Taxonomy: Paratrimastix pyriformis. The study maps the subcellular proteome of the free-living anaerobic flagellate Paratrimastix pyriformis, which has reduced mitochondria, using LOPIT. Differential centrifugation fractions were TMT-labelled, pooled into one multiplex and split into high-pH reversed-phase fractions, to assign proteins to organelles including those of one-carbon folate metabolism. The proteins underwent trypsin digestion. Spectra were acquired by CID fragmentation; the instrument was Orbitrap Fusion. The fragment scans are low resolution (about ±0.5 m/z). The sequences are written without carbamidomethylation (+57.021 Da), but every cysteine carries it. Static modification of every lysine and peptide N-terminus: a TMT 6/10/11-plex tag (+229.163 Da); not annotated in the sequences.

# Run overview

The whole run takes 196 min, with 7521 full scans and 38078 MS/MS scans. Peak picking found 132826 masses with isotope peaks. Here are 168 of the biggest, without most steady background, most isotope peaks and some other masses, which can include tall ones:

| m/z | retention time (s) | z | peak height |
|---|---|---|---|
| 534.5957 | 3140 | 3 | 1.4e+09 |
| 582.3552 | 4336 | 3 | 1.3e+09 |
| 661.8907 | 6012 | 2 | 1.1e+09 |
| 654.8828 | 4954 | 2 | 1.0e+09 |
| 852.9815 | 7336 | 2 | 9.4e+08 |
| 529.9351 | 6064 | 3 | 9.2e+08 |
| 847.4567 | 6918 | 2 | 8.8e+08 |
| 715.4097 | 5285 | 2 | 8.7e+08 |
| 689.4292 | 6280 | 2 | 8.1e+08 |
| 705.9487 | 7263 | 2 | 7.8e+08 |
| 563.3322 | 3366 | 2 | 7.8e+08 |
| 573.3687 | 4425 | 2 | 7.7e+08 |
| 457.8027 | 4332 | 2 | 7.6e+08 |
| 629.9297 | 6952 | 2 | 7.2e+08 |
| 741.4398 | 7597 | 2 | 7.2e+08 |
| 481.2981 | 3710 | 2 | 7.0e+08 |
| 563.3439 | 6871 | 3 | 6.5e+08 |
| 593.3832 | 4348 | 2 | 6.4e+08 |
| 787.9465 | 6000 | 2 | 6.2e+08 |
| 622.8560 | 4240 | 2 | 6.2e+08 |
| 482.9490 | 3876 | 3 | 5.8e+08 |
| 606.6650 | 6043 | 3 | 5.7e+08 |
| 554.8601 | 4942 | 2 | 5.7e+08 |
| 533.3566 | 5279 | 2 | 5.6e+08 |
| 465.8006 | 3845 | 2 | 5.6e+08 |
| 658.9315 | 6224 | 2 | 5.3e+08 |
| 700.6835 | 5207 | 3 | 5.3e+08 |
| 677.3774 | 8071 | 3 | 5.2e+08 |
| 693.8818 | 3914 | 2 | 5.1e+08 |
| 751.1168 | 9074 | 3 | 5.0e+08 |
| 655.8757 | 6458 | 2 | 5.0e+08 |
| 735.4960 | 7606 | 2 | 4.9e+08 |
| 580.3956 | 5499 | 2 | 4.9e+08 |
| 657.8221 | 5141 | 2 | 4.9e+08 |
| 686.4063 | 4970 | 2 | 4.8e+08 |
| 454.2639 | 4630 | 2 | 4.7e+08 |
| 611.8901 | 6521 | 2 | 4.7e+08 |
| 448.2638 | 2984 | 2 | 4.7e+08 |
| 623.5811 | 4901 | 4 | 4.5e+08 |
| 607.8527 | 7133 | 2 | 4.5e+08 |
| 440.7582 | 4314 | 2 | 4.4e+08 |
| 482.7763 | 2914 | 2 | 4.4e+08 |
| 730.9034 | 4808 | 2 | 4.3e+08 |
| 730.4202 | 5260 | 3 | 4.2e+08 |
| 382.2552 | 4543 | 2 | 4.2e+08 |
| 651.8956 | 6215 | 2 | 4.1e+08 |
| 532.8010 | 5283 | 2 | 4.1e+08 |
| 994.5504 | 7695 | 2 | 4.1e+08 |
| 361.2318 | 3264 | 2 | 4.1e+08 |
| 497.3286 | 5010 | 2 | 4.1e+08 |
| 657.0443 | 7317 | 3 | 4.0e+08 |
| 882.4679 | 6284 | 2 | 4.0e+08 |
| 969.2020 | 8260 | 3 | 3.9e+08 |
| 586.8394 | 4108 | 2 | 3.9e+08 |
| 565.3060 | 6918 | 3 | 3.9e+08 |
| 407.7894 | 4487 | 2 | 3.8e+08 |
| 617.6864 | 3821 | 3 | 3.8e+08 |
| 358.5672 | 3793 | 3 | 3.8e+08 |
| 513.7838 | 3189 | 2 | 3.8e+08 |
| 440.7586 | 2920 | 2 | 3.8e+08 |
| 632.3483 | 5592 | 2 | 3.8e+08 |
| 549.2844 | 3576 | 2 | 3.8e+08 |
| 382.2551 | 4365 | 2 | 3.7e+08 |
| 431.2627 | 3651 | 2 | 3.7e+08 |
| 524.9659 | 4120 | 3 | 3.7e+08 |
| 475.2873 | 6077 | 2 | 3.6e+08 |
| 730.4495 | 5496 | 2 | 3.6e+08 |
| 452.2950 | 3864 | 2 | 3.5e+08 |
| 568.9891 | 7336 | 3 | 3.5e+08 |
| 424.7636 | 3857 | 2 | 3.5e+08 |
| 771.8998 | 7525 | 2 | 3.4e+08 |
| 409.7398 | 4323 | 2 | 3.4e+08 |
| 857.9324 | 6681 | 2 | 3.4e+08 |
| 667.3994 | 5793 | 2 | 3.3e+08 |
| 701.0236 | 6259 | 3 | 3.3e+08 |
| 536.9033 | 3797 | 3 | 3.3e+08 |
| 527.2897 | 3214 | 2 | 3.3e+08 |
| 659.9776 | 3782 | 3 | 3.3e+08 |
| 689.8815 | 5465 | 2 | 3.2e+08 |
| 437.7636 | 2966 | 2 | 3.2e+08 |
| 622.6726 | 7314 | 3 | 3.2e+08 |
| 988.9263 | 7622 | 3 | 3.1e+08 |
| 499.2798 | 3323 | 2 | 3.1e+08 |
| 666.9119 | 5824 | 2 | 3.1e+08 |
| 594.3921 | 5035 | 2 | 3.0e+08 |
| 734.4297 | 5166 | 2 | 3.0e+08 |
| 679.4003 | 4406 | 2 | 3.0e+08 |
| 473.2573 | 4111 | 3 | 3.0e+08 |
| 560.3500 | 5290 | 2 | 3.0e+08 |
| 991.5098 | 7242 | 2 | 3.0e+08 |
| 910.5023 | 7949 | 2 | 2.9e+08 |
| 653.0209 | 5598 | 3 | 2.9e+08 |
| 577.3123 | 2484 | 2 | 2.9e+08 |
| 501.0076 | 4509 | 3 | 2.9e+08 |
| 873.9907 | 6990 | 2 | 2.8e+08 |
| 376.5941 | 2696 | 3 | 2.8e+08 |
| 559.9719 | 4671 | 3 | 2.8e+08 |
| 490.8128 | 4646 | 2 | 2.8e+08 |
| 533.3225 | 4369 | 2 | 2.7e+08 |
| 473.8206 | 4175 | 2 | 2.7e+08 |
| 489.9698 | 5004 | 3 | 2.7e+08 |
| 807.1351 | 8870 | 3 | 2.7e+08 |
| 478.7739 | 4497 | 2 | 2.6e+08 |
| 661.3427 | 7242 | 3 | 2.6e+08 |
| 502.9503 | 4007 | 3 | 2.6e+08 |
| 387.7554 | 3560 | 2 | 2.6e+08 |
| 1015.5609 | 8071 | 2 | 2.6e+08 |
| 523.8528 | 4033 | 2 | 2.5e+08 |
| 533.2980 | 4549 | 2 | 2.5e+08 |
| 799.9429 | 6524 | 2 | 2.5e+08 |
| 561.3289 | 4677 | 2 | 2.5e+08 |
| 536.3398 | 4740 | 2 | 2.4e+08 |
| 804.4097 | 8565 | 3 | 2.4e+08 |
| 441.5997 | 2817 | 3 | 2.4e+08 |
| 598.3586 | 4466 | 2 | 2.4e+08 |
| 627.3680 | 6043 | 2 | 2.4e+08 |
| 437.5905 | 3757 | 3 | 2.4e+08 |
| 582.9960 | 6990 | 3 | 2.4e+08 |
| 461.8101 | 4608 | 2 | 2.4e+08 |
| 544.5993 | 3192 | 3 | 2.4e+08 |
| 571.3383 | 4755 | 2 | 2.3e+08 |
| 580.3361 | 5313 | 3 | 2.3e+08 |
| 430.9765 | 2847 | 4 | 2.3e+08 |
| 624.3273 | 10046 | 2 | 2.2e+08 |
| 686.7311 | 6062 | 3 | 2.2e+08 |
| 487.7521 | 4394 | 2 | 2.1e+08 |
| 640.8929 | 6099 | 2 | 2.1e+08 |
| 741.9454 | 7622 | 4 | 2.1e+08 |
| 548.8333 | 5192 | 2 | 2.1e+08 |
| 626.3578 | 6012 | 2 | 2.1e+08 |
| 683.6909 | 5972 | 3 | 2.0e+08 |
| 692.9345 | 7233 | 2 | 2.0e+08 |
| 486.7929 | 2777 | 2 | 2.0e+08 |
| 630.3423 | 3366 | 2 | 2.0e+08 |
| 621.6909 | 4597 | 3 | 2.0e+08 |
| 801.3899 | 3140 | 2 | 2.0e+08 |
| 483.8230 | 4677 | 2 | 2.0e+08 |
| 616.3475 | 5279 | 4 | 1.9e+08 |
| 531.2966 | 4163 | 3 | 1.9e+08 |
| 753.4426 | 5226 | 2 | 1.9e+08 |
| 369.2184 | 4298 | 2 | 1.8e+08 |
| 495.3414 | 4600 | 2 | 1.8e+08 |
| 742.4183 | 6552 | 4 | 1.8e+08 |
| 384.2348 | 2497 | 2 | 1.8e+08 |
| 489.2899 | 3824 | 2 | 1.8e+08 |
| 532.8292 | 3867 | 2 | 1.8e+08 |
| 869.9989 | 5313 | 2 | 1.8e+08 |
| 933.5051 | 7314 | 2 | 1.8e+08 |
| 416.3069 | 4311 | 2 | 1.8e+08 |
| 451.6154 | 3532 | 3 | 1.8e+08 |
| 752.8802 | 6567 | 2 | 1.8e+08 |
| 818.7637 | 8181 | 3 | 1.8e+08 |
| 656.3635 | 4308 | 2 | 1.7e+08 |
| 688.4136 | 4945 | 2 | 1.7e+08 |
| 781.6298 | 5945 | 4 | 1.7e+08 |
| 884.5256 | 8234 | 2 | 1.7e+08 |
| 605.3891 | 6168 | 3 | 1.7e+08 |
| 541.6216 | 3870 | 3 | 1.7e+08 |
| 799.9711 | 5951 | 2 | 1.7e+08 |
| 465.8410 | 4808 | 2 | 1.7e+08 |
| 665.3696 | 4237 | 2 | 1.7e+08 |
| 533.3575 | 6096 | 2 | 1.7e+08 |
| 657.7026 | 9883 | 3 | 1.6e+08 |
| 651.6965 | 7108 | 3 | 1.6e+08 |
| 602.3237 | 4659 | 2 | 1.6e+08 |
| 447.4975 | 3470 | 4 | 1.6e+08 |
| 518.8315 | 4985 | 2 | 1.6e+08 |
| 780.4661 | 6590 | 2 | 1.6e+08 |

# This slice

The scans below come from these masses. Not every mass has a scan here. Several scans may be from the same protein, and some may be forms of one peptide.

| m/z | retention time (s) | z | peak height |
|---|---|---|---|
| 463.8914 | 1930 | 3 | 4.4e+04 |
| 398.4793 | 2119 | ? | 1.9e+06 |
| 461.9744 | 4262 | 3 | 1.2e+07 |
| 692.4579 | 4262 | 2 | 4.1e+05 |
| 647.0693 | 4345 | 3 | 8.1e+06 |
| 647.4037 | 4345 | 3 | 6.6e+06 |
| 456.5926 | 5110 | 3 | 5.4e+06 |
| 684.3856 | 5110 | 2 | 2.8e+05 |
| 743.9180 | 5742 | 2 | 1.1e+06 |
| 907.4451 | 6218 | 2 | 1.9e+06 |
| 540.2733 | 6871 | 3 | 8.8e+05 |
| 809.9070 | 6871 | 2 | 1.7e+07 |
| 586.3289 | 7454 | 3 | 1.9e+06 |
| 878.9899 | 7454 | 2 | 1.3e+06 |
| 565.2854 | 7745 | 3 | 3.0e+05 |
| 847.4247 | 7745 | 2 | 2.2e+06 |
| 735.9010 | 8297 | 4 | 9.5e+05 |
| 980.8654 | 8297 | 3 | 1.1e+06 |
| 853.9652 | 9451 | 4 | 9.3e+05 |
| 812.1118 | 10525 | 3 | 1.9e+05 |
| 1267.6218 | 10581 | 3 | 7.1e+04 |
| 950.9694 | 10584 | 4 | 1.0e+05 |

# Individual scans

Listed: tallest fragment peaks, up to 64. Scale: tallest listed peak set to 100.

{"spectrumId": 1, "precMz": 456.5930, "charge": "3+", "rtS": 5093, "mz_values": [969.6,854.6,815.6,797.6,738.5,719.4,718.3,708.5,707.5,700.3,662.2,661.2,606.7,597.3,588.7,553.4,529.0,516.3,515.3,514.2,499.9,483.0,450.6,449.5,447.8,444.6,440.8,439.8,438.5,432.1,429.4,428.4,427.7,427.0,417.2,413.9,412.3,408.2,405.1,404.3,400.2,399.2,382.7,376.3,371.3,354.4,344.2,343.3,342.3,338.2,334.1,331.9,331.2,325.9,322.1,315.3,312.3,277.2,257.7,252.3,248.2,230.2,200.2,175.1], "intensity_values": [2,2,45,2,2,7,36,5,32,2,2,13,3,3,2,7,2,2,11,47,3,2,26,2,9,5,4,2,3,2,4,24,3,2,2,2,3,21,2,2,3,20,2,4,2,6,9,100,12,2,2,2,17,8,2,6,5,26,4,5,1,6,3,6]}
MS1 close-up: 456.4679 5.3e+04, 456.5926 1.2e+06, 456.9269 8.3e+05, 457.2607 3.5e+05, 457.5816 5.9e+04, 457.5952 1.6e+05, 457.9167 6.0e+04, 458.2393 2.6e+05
Leading candidate: LLPPGFDSHR
Confidence: near certain
Ion assignments: 175.1 = y1; 312.3 = y2; 399.2 = y3; 200.2 = y3^2; 514.2 = y4; 257.7 = y4^2; 661.2 = y5; 331.2 = y5^2; 718.3 = y6; 408.2 = y7^2; 343.3 = b1; 553.4 = b3; 277.2 = b3^2; 707.5 = b5; 354.4 = b5^2; 854.6 = b6; 969.6 = b7; 597.3 = b9^2; 700.3 = y6-H2O; 447.8 = y8-H2O^2; 315.3 = a1; 428.4 = a2; 450.6 = p-H2O^3; 400.2 = y3 iso1; 515.3 = y4 iso1; 662.2 = y5 iso1; 708.5 = b5 iso1; 719.4 = y6 iso1

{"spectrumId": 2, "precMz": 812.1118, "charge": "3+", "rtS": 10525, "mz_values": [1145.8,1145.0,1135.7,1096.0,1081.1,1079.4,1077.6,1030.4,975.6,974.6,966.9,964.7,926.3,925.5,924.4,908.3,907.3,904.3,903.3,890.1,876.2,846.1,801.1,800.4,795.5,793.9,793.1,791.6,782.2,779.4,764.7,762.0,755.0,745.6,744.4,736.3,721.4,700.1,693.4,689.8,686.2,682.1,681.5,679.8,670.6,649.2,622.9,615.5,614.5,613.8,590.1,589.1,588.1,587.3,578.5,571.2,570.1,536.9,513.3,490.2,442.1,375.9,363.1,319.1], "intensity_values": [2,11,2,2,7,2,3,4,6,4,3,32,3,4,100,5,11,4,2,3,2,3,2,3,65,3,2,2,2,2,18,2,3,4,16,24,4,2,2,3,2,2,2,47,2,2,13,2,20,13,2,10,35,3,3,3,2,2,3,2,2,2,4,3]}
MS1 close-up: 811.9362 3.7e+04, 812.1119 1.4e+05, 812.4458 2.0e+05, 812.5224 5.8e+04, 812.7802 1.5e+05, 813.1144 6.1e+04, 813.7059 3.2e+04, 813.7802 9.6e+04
Leading candidate: FLPLSADVTALLGYRPDTQQ
Confidence: near certain
Ion assignments: 588.1 = y5; 744.4 = y6; 907.3 = y7; 1077.6 = y9; 587.3 = b3; 679.8 = b11^2; 736.3 = b12^2; 764.7 = b13^2; 846.1 = b14^2; 1145.0 = b19^2; 571.2 = y5-NH3; 613.8 = b10-H2O^2; 924.4 = y17^2 or b15^2; 589.1 = y5 iso1; 908.3 = y7 iso1

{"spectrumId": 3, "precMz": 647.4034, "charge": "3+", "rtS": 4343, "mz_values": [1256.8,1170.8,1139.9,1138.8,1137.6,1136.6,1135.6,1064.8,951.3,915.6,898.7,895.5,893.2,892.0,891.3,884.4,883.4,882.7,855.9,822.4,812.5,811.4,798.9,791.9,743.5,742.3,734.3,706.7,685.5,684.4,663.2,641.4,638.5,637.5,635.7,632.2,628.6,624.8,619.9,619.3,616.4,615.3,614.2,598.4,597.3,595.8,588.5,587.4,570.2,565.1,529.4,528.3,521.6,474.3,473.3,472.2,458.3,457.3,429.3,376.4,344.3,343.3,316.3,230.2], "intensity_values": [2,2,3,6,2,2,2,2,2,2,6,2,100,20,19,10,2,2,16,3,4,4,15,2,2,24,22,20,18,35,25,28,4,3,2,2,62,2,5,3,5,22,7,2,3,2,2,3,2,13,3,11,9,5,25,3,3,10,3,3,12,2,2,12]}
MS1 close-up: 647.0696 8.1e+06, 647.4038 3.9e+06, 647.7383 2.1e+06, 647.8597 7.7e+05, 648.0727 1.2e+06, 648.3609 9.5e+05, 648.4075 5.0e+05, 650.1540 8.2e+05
Leading candidate: NLASPVSKPNPK at M+1
Confidence: near certain
Ion assignments: 376.4 = y1; 473.3 = y2; 587.4 = y3; 684.4 = y4; 521.6 = y5^2; 565.1 = y6^2; 663.2 = y8^2; 706.7 = y9^2; 742.3 = y10^2; 798.9 = y11^2; 344.3 = b1; 457.3 = b2; 528.3 = b3; 615.3 = b4; 811.4 = b6; 898.7 = b7; 628.6 = b8^2; 734.3 = b10^2; 597.3 = b4-H2O; 429.3 = a2; 641.4 = p-H2O^3; 458.3 = b2 iso1; 474.3 = y2 iso1; 529.4 = b3 iso1; 616.4 = b4 iso1; 685.5 = y4 iso1

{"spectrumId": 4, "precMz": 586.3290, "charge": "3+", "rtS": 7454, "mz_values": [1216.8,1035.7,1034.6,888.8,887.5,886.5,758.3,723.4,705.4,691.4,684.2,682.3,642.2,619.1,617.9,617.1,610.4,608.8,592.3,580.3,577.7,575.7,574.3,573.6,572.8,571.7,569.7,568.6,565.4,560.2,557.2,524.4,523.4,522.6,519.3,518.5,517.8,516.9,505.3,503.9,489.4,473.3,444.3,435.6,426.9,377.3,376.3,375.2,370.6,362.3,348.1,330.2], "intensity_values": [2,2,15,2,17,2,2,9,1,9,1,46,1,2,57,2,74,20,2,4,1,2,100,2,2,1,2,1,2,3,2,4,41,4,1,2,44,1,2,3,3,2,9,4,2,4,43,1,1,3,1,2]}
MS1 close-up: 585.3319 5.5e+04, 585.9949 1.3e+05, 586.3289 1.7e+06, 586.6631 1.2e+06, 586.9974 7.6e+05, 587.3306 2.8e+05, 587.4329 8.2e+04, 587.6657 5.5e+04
Leading candidate: QMPTAEFISFK
Confidence: near certain
Ion assignments: 376.3 = y1; 523.4 = y2; 610.4 = y3; 723.4 = y4; 362.3 = y4^2; 489.4 = b2; 758.3 = b5; 887.5 = b6; 444.3 = b6^2; 1034.6 = b7; 517.8 = b7^2; 574.3 = b8^2; 617.9 = b9^2; 608.8 = b9-H2O^2; 682.3 = b10-H2O^2; 330.2 = a1; 691.4 = b10^2 or y10-H2O^2; 377.3 = y1 iso1; 524.4 = y2 iso1; 1035.7 = b7 iso1

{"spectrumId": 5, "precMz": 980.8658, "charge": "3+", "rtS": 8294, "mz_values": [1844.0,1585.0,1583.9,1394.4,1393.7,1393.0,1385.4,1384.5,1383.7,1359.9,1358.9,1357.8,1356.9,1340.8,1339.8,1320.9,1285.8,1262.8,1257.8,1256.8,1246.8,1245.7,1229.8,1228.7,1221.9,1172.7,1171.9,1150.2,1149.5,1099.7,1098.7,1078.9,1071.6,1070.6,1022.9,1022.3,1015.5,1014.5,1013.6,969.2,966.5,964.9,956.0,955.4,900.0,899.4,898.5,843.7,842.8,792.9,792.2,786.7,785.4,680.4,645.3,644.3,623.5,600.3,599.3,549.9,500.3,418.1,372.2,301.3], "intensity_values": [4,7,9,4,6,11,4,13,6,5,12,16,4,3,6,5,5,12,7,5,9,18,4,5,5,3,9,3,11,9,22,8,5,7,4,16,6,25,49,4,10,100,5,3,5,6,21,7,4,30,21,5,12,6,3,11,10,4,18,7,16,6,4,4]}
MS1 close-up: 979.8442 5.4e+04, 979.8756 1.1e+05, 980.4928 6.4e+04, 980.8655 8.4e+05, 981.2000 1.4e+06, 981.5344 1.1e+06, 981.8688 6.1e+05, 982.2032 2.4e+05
Leading candidate: AAQVWLN[Deamidated]GWTPQIFPKPEAGDR
Confidence: near certain
Ion assignments: 418.1 = y4; 644.3 = y6; 1098.7 = y8; 549.9 = y8^2; 1245.7 = y9; 623.5 = y9^2; 1583.9 = y12; 792.9 = y12^2; 842.8 = y13^2; 964.9 = y15^2; 1022.3 = y16^2; 1171.9 = y18^2; 1320.9 = y21^2; 301.3 = b1; 372.2 = b2; 500.3 = b3; 599.3 = b4; 785.4 = b5; 898.5 = b6; 1013.6 = b7; 1070.6 = b8; 1256.8 = b9; 1357.8 = b10; 1149.5 = b16^2; 1383.7 = b21^2; 1339.8 = b10-H2O; 600.3 = b4 iso1; 645.3 = y6 iso1; 899.4 = b6 iso1; 1014.5 = b7 iso1; 1071.6 = b8 iso1; 1099.7 = y8 iso1; 1246.8 = y9 iso1; 1585.0 = y12 iso1

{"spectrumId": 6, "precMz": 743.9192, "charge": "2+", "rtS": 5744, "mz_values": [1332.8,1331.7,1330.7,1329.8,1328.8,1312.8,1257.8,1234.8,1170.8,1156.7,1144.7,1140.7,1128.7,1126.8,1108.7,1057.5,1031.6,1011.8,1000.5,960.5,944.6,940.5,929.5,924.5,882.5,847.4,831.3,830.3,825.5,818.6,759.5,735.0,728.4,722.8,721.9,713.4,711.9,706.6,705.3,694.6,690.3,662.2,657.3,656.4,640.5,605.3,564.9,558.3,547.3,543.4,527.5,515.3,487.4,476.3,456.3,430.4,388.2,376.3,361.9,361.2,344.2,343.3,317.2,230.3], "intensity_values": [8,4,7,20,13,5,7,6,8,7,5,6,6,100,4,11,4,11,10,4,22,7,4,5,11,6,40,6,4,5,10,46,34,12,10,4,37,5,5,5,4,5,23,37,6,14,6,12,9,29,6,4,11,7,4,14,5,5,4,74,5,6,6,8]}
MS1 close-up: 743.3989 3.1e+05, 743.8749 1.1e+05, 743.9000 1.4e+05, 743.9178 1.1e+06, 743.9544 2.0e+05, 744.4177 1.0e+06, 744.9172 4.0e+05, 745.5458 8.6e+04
Leading candidate: TGVAVAPVSDWR
Confidence: very likely
Ion assignments: 361.2 = y2; 476.3 = y3; 662.2 = y5; 759.5 = y6; 830.3 = y7; 929.5 = y8; 1000.5 = y9; 1156.7 = y11; 388.2 = b2; 487.4 = b3; 558.3 = b4; 728.4 = b6; 825.5 = b7; 924.5 = b8; 1011.8 = b9; 1126.8 = b10; 1312.8 = b11; 343.3 = y2-H2O; 1108.7 = b10-H2O; 735.0 = p-H2O^2

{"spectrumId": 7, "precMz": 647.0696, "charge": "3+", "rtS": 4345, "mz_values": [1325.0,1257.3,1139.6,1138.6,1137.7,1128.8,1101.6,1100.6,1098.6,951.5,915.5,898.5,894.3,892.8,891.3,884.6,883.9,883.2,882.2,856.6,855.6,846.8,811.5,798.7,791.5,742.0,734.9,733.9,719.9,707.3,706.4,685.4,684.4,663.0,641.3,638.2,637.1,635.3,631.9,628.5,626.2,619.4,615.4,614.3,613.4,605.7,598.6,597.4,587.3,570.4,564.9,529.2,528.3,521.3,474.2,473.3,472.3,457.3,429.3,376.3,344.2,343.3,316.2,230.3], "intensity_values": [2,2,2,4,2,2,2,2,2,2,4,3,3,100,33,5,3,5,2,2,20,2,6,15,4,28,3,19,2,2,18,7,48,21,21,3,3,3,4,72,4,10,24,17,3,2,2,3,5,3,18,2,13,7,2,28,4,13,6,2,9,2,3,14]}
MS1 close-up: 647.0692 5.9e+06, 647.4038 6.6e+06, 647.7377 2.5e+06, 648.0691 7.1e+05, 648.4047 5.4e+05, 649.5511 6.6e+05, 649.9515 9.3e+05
Leading candidate: NLASPVSKPNPK
Confidence: near certain
Ion assignments: 376.3 = y1; 473.3 = y2; 587.3 = y3; 684.4 = y4; 521.3 = y5^2; 1128.8 = y6; 564.9 = y6^2; 614.3 = y7^2; 663.0 = y8^2; 706.4 = y9^2; 742.0 = y10^2; 798.7 = y11^2; 344.2 = b1; 457.3 = b2; 528.3 = b3; 615.4 = b4; 811.5 = b6; 898.5 = b7; 628.5 = b8^2; 733.9 = b10^2; 619.4 = b8-H2O^2; 316.2 = a1; 429.3 = a2; 641.3 = p-H2O^3; 474.2 = y2 iso1; 529.2 = b3 iso1; 685.4 = y4 iso1

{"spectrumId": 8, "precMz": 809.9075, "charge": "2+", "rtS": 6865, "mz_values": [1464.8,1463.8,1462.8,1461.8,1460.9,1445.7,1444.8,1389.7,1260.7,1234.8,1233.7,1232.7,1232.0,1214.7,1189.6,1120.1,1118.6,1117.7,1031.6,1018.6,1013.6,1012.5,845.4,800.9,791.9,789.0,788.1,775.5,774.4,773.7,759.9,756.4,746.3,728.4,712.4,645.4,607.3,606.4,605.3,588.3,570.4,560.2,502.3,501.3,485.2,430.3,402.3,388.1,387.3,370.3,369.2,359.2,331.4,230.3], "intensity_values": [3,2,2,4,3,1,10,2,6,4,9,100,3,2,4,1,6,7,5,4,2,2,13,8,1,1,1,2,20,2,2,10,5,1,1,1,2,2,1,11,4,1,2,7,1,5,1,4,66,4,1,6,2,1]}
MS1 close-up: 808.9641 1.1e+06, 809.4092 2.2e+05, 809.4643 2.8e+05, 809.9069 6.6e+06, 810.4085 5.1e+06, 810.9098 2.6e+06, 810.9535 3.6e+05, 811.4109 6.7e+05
Leading candidate: EAASWPFVDPDR
Confidence: near certain
Ion assignments: 387.3 = y3; 502.3 = y4; 845.4 = y7; 1031.6 = y8; 1189.6 = y10; 1260.7 = y11; 359.2 = b1; 430.3 = b2; 501.3 = b3; 588.3 = b4; 774.4 = b5; 1018.6 = b7; 1117.7 = b8; 1232.7 = b9; 1444.8 = b11; 370.3 = y3-NH3; 1013.6 = y8-H2O; 570.4 = b4-H2O; 756.4 = b5-H2O; 1214.7 = b9-H2O; 331.4 = a1; 402.3 = a2; 746.3 = a5; 800.9 = p-H2O^2; 388.1 = y3 iso1; 775.5 = b5 iso1; 1233.7 = b9 iso1; 1445.7 = b11 iso1

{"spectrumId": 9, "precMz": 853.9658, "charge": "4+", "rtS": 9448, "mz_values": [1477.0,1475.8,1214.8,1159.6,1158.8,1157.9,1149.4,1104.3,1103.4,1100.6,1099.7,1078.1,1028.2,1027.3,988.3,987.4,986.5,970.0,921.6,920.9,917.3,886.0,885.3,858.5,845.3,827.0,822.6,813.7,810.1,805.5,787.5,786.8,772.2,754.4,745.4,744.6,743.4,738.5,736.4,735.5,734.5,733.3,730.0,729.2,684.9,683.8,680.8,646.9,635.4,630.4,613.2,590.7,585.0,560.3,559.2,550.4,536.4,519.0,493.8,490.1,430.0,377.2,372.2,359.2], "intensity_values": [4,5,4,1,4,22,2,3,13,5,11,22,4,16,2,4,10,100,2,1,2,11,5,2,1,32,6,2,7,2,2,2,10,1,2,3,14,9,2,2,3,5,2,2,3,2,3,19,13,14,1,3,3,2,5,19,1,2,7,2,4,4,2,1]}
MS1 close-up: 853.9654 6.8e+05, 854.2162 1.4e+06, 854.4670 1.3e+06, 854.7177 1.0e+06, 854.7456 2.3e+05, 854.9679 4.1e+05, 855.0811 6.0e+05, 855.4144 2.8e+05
Leading candidate: unassigned

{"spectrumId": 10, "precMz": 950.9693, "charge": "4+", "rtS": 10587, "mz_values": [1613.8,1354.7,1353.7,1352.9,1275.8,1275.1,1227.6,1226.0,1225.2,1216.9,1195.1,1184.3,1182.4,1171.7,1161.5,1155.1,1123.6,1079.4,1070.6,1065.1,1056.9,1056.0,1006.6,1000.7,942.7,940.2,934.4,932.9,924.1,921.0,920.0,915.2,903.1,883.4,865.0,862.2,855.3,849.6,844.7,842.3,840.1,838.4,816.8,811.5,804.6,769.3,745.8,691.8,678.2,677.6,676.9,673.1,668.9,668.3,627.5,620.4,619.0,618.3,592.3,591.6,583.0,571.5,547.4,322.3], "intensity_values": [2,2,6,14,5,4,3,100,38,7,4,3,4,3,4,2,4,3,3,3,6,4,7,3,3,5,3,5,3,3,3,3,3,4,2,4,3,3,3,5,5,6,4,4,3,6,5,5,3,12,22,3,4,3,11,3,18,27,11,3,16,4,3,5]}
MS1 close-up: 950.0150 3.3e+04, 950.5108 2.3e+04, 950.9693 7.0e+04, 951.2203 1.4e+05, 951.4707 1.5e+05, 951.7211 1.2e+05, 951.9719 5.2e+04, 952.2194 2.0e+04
Leading candidate: VAFGSFDQTAVPVCTLPQYAYDVTTAAM[Oxidation]QTFR
Confidence: very likely
Ion assignments: 322.3 = y2; 769.3 = y6; 571.5 = y10^2; 940.2 = y16^2; 1225.2 = y21^2; 547.4 = b3; 838.4 = b6; 592.3 = b9^2; 627.5 = b10^2; 1352.9 = b11; 676.9 = b11^2; 1123.6 = y10-H2O; 583.0 = b9-H2O^2; 618.3 = b10-H2O^2

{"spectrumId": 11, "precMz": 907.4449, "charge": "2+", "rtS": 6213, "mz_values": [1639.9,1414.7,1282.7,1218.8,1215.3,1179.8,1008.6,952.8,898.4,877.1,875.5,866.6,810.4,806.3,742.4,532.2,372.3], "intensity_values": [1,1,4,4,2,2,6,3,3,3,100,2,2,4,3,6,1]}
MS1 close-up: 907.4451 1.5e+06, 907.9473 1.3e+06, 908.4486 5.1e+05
Leading candidate: GIGM[Oxidation]SDFTIDEVER
Confidence: very likely
Ion assignments: 532.2 = y4; 1008.6 = y8; 1414.7 = y12; 806.3 = b6; 1282.7 = b10; 1639.9 = b13; 742.4 = y6-H2O; 372.3 = a2; 898.4 = p-H2O^2

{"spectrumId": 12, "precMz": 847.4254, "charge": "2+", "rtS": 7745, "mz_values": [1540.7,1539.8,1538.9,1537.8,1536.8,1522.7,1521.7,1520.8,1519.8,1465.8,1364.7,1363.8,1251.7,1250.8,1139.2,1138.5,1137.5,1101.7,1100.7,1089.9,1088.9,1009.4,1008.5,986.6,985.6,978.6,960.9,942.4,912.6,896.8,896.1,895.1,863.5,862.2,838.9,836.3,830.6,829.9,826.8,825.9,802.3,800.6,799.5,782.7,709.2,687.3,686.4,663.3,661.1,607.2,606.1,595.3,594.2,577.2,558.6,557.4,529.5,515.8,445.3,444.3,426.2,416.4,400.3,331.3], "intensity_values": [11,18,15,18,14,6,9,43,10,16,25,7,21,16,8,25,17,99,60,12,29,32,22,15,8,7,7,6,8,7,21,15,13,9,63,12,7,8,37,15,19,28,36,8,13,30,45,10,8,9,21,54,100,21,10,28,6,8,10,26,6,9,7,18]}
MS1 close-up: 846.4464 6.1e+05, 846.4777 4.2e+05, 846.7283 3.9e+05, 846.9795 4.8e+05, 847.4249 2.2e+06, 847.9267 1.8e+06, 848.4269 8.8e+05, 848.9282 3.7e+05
Leading candidate: TLIELWDCSGDR
Confidence: near certain
Ion assignments: 594.2 = y5; 709.2 = y6; 1008.5 = y8; 1137.5 = y9; 1363.8 = y11; 331.3 = b1; 444.3 = b2; 557.4 = b3; 686.4 = b4; 799.5 = b5; 985.6 = b6; 1100.7 = b7; 1519.8 = b11; 577.2 = y5-NH3; 426.2 = b2-H2O; 416.4 = a2; 529.5 = a3; 838.9 = p-H2O^2; 445.3 = b2 iso1

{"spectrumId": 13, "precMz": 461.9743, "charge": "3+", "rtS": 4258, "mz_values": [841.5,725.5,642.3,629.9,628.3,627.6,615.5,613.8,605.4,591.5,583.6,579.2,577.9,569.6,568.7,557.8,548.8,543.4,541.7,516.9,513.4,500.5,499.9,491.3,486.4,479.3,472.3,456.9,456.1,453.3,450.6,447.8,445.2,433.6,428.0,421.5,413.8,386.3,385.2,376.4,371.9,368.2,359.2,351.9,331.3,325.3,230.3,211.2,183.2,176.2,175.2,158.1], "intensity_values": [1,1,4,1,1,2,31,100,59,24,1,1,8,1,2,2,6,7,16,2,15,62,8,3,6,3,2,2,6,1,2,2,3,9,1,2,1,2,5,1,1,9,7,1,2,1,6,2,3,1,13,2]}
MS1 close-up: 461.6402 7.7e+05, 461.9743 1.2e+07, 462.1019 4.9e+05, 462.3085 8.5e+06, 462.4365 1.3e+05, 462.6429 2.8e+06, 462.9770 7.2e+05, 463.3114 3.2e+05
Leading candidate: ELAVKPIR
Confidence: near certain
Ion assignments: 175.2 = y1; 385.2 = y3; 513.4 = y7^2; 359.2 = b1; 472.3 = b2; 543.4 = b3; 642.3 = b4; 500.5 = b5^2; 548.8 = b6^2; 605.4 = b7^2; 368.2 = y3-NH3; 491.3 = b5-H2O^2; 456.1 = p-H2O^3; 386.3 = y3 iso1

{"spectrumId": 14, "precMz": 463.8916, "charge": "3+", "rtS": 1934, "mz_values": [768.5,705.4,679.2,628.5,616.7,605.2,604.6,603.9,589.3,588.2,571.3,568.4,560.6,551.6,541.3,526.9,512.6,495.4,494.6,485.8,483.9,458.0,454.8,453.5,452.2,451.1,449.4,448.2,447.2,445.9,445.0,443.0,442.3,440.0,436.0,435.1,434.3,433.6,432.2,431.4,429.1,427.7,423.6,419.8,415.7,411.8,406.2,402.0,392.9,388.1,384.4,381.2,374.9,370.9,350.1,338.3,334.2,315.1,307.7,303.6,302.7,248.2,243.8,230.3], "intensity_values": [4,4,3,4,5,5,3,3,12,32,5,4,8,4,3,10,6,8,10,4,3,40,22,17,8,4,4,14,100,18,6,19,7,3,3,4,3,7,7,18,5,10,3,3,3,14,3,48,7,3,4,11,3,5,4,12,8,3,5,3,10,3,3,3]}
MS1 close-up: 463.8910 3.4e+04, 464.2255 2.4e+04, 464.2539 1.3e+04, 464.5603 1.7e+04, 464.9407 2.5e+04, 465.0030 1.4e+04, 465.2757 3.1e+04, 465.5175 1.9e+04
Leading candidate: GDGEPTHEYR
Confidence: long shot
Ion assignments: 338.3 = y2; 302.7 = y4^2; 705.4 = y5; 494.6 = y8^2; 588.2 = b4; 526.9 = b8^2; 402.0 = y6^2 or b2; 458.0 = p-H2O^3; 589.3 = b4 iso1

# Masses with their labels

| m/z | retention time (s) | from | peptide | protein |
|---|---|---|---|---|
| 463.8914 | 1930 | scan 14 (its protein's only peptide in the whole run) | GDGEPTHEYR (only a guess) | Uncharacterized protein (A0ABQ8UP10), if the peptide is right (rests on one peptide) |
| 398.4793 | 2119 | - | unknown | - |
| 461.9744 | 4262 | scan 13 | ELAVKPIR | Dipeptidyl aminopeptidase B (A0ABQ8UI67) |
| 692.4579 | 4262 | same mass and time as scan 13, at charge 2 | ELAVKPIR | Dipeptidyl aminopeptidase B (A0ABQ8UI67) |
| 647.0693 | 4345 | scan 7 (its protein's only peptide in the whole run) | NLASPVSKPNPK | Uncharacterized protein (A0ABQ8UAN3) (rests on one peptide) |
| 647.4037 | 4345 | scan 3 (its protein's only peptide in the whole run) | NLASPVSKPNPK at M+1 | Uncharacterized protein (A0ABQ8UAN3) (rests on one peptide) |
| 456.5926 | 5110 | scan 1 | LLPPGFDSHR | Dipeptidyl aminopeptidase B (A0ABQ8UI67) |
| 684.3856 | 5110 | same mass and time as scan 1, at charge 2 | LLPPGFDSHR | Dipeptidyl aminopeptidase B (A0ABQ8UI67) |
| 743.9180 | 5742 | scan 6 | TGVAVAPVSDWR | Dipeptidyl aminopeptidase B (A0ABQ8UI67) |
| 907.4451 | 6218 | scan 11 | GIGM[Oxidation]SDFTIDEVER | Arf GTPase activating protein (A0ABQ8UPZ7) |
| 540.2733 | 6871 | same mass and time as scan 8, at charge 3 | EAASWPFVDPDR | Dipeptidyl aminopeptidase B (A0ABQ8UI67) |
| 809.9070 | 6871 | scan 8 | EAASWPFVDPDR | Dipeptidyl aminopeptidase B (A0ABQ8UI67) |
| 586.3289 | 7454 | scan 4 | QMPTAEFISFK | Dipeptidyl aminopeptidase B (A0ABQ8UI67) |
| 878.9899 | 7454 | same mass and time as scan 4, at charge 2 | QMPTAEFISFK | Dipeptidyl aminopeptidase B (A0ABQ8UI67) |
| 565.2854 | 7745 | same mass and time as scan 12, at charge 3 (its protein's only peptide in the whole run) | TLIELWDCSGDR | Intraflagellar transport protein 22 (A0ABQ8UUC7) (rests on one peptide) |
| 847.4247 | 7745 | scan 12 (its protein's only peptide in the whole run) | TLIELWDCSGDR | Intraflagellar transport protein 22 (A0ABQ8UUC7) (rests on one peptide) |
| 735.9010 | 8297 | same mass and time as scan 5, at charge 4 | AAQVWLN[Deamidated]GWTPQIFPKPEAGDR | Arf GTPase activating protein (A0ABQ8UPZ7) |
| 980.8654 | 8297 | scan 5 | AAQVWLN[Deamidated]GWTPQIFPKPEAGDR | Arf GTPase activating protein (A0ABQ8UPZ7) |
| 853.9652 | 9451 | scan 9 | unknown | - |
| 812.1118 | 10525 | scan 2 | FLPLSADVTALLGYRPDTQQ | Dipeptidyl aminopeptidase B (A0ABQ8UI67) |
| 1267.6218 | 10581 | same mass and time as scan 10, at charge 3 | VAFGSFDQTAVPVCTLPQYAYDVTTAAM[Oxidation]QTFR | Dipeptidyl aminopeptidase B (A0ABQ8UI67) |
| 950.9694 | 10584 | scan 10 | VAFGSFDQTAVPVCTLPQYAYDVTTAAM[Oxidation]QTFR | Dipeptidyl aminopeptidase B (A0ABQ8UI67) |

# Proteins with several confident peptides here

- Scans 1, 2, 4, 6, 8, 10 and 13: 7 peptides of Dipeptidyl aminopeptidase B (PAPYR_5203, A0ABQ8UI67). These scans cover residues 28-35, 269-300, 426-445, 536-546, 560-569, 643-654 and 681-692 of its 817 residues.
- Scans 5 and 11: 2 peptides of Arf GTPase activating protein (PAPYR_2276, A0ABQ8UPZ7). These scans cover residues 68-81 and 90-111 of its 457 residues.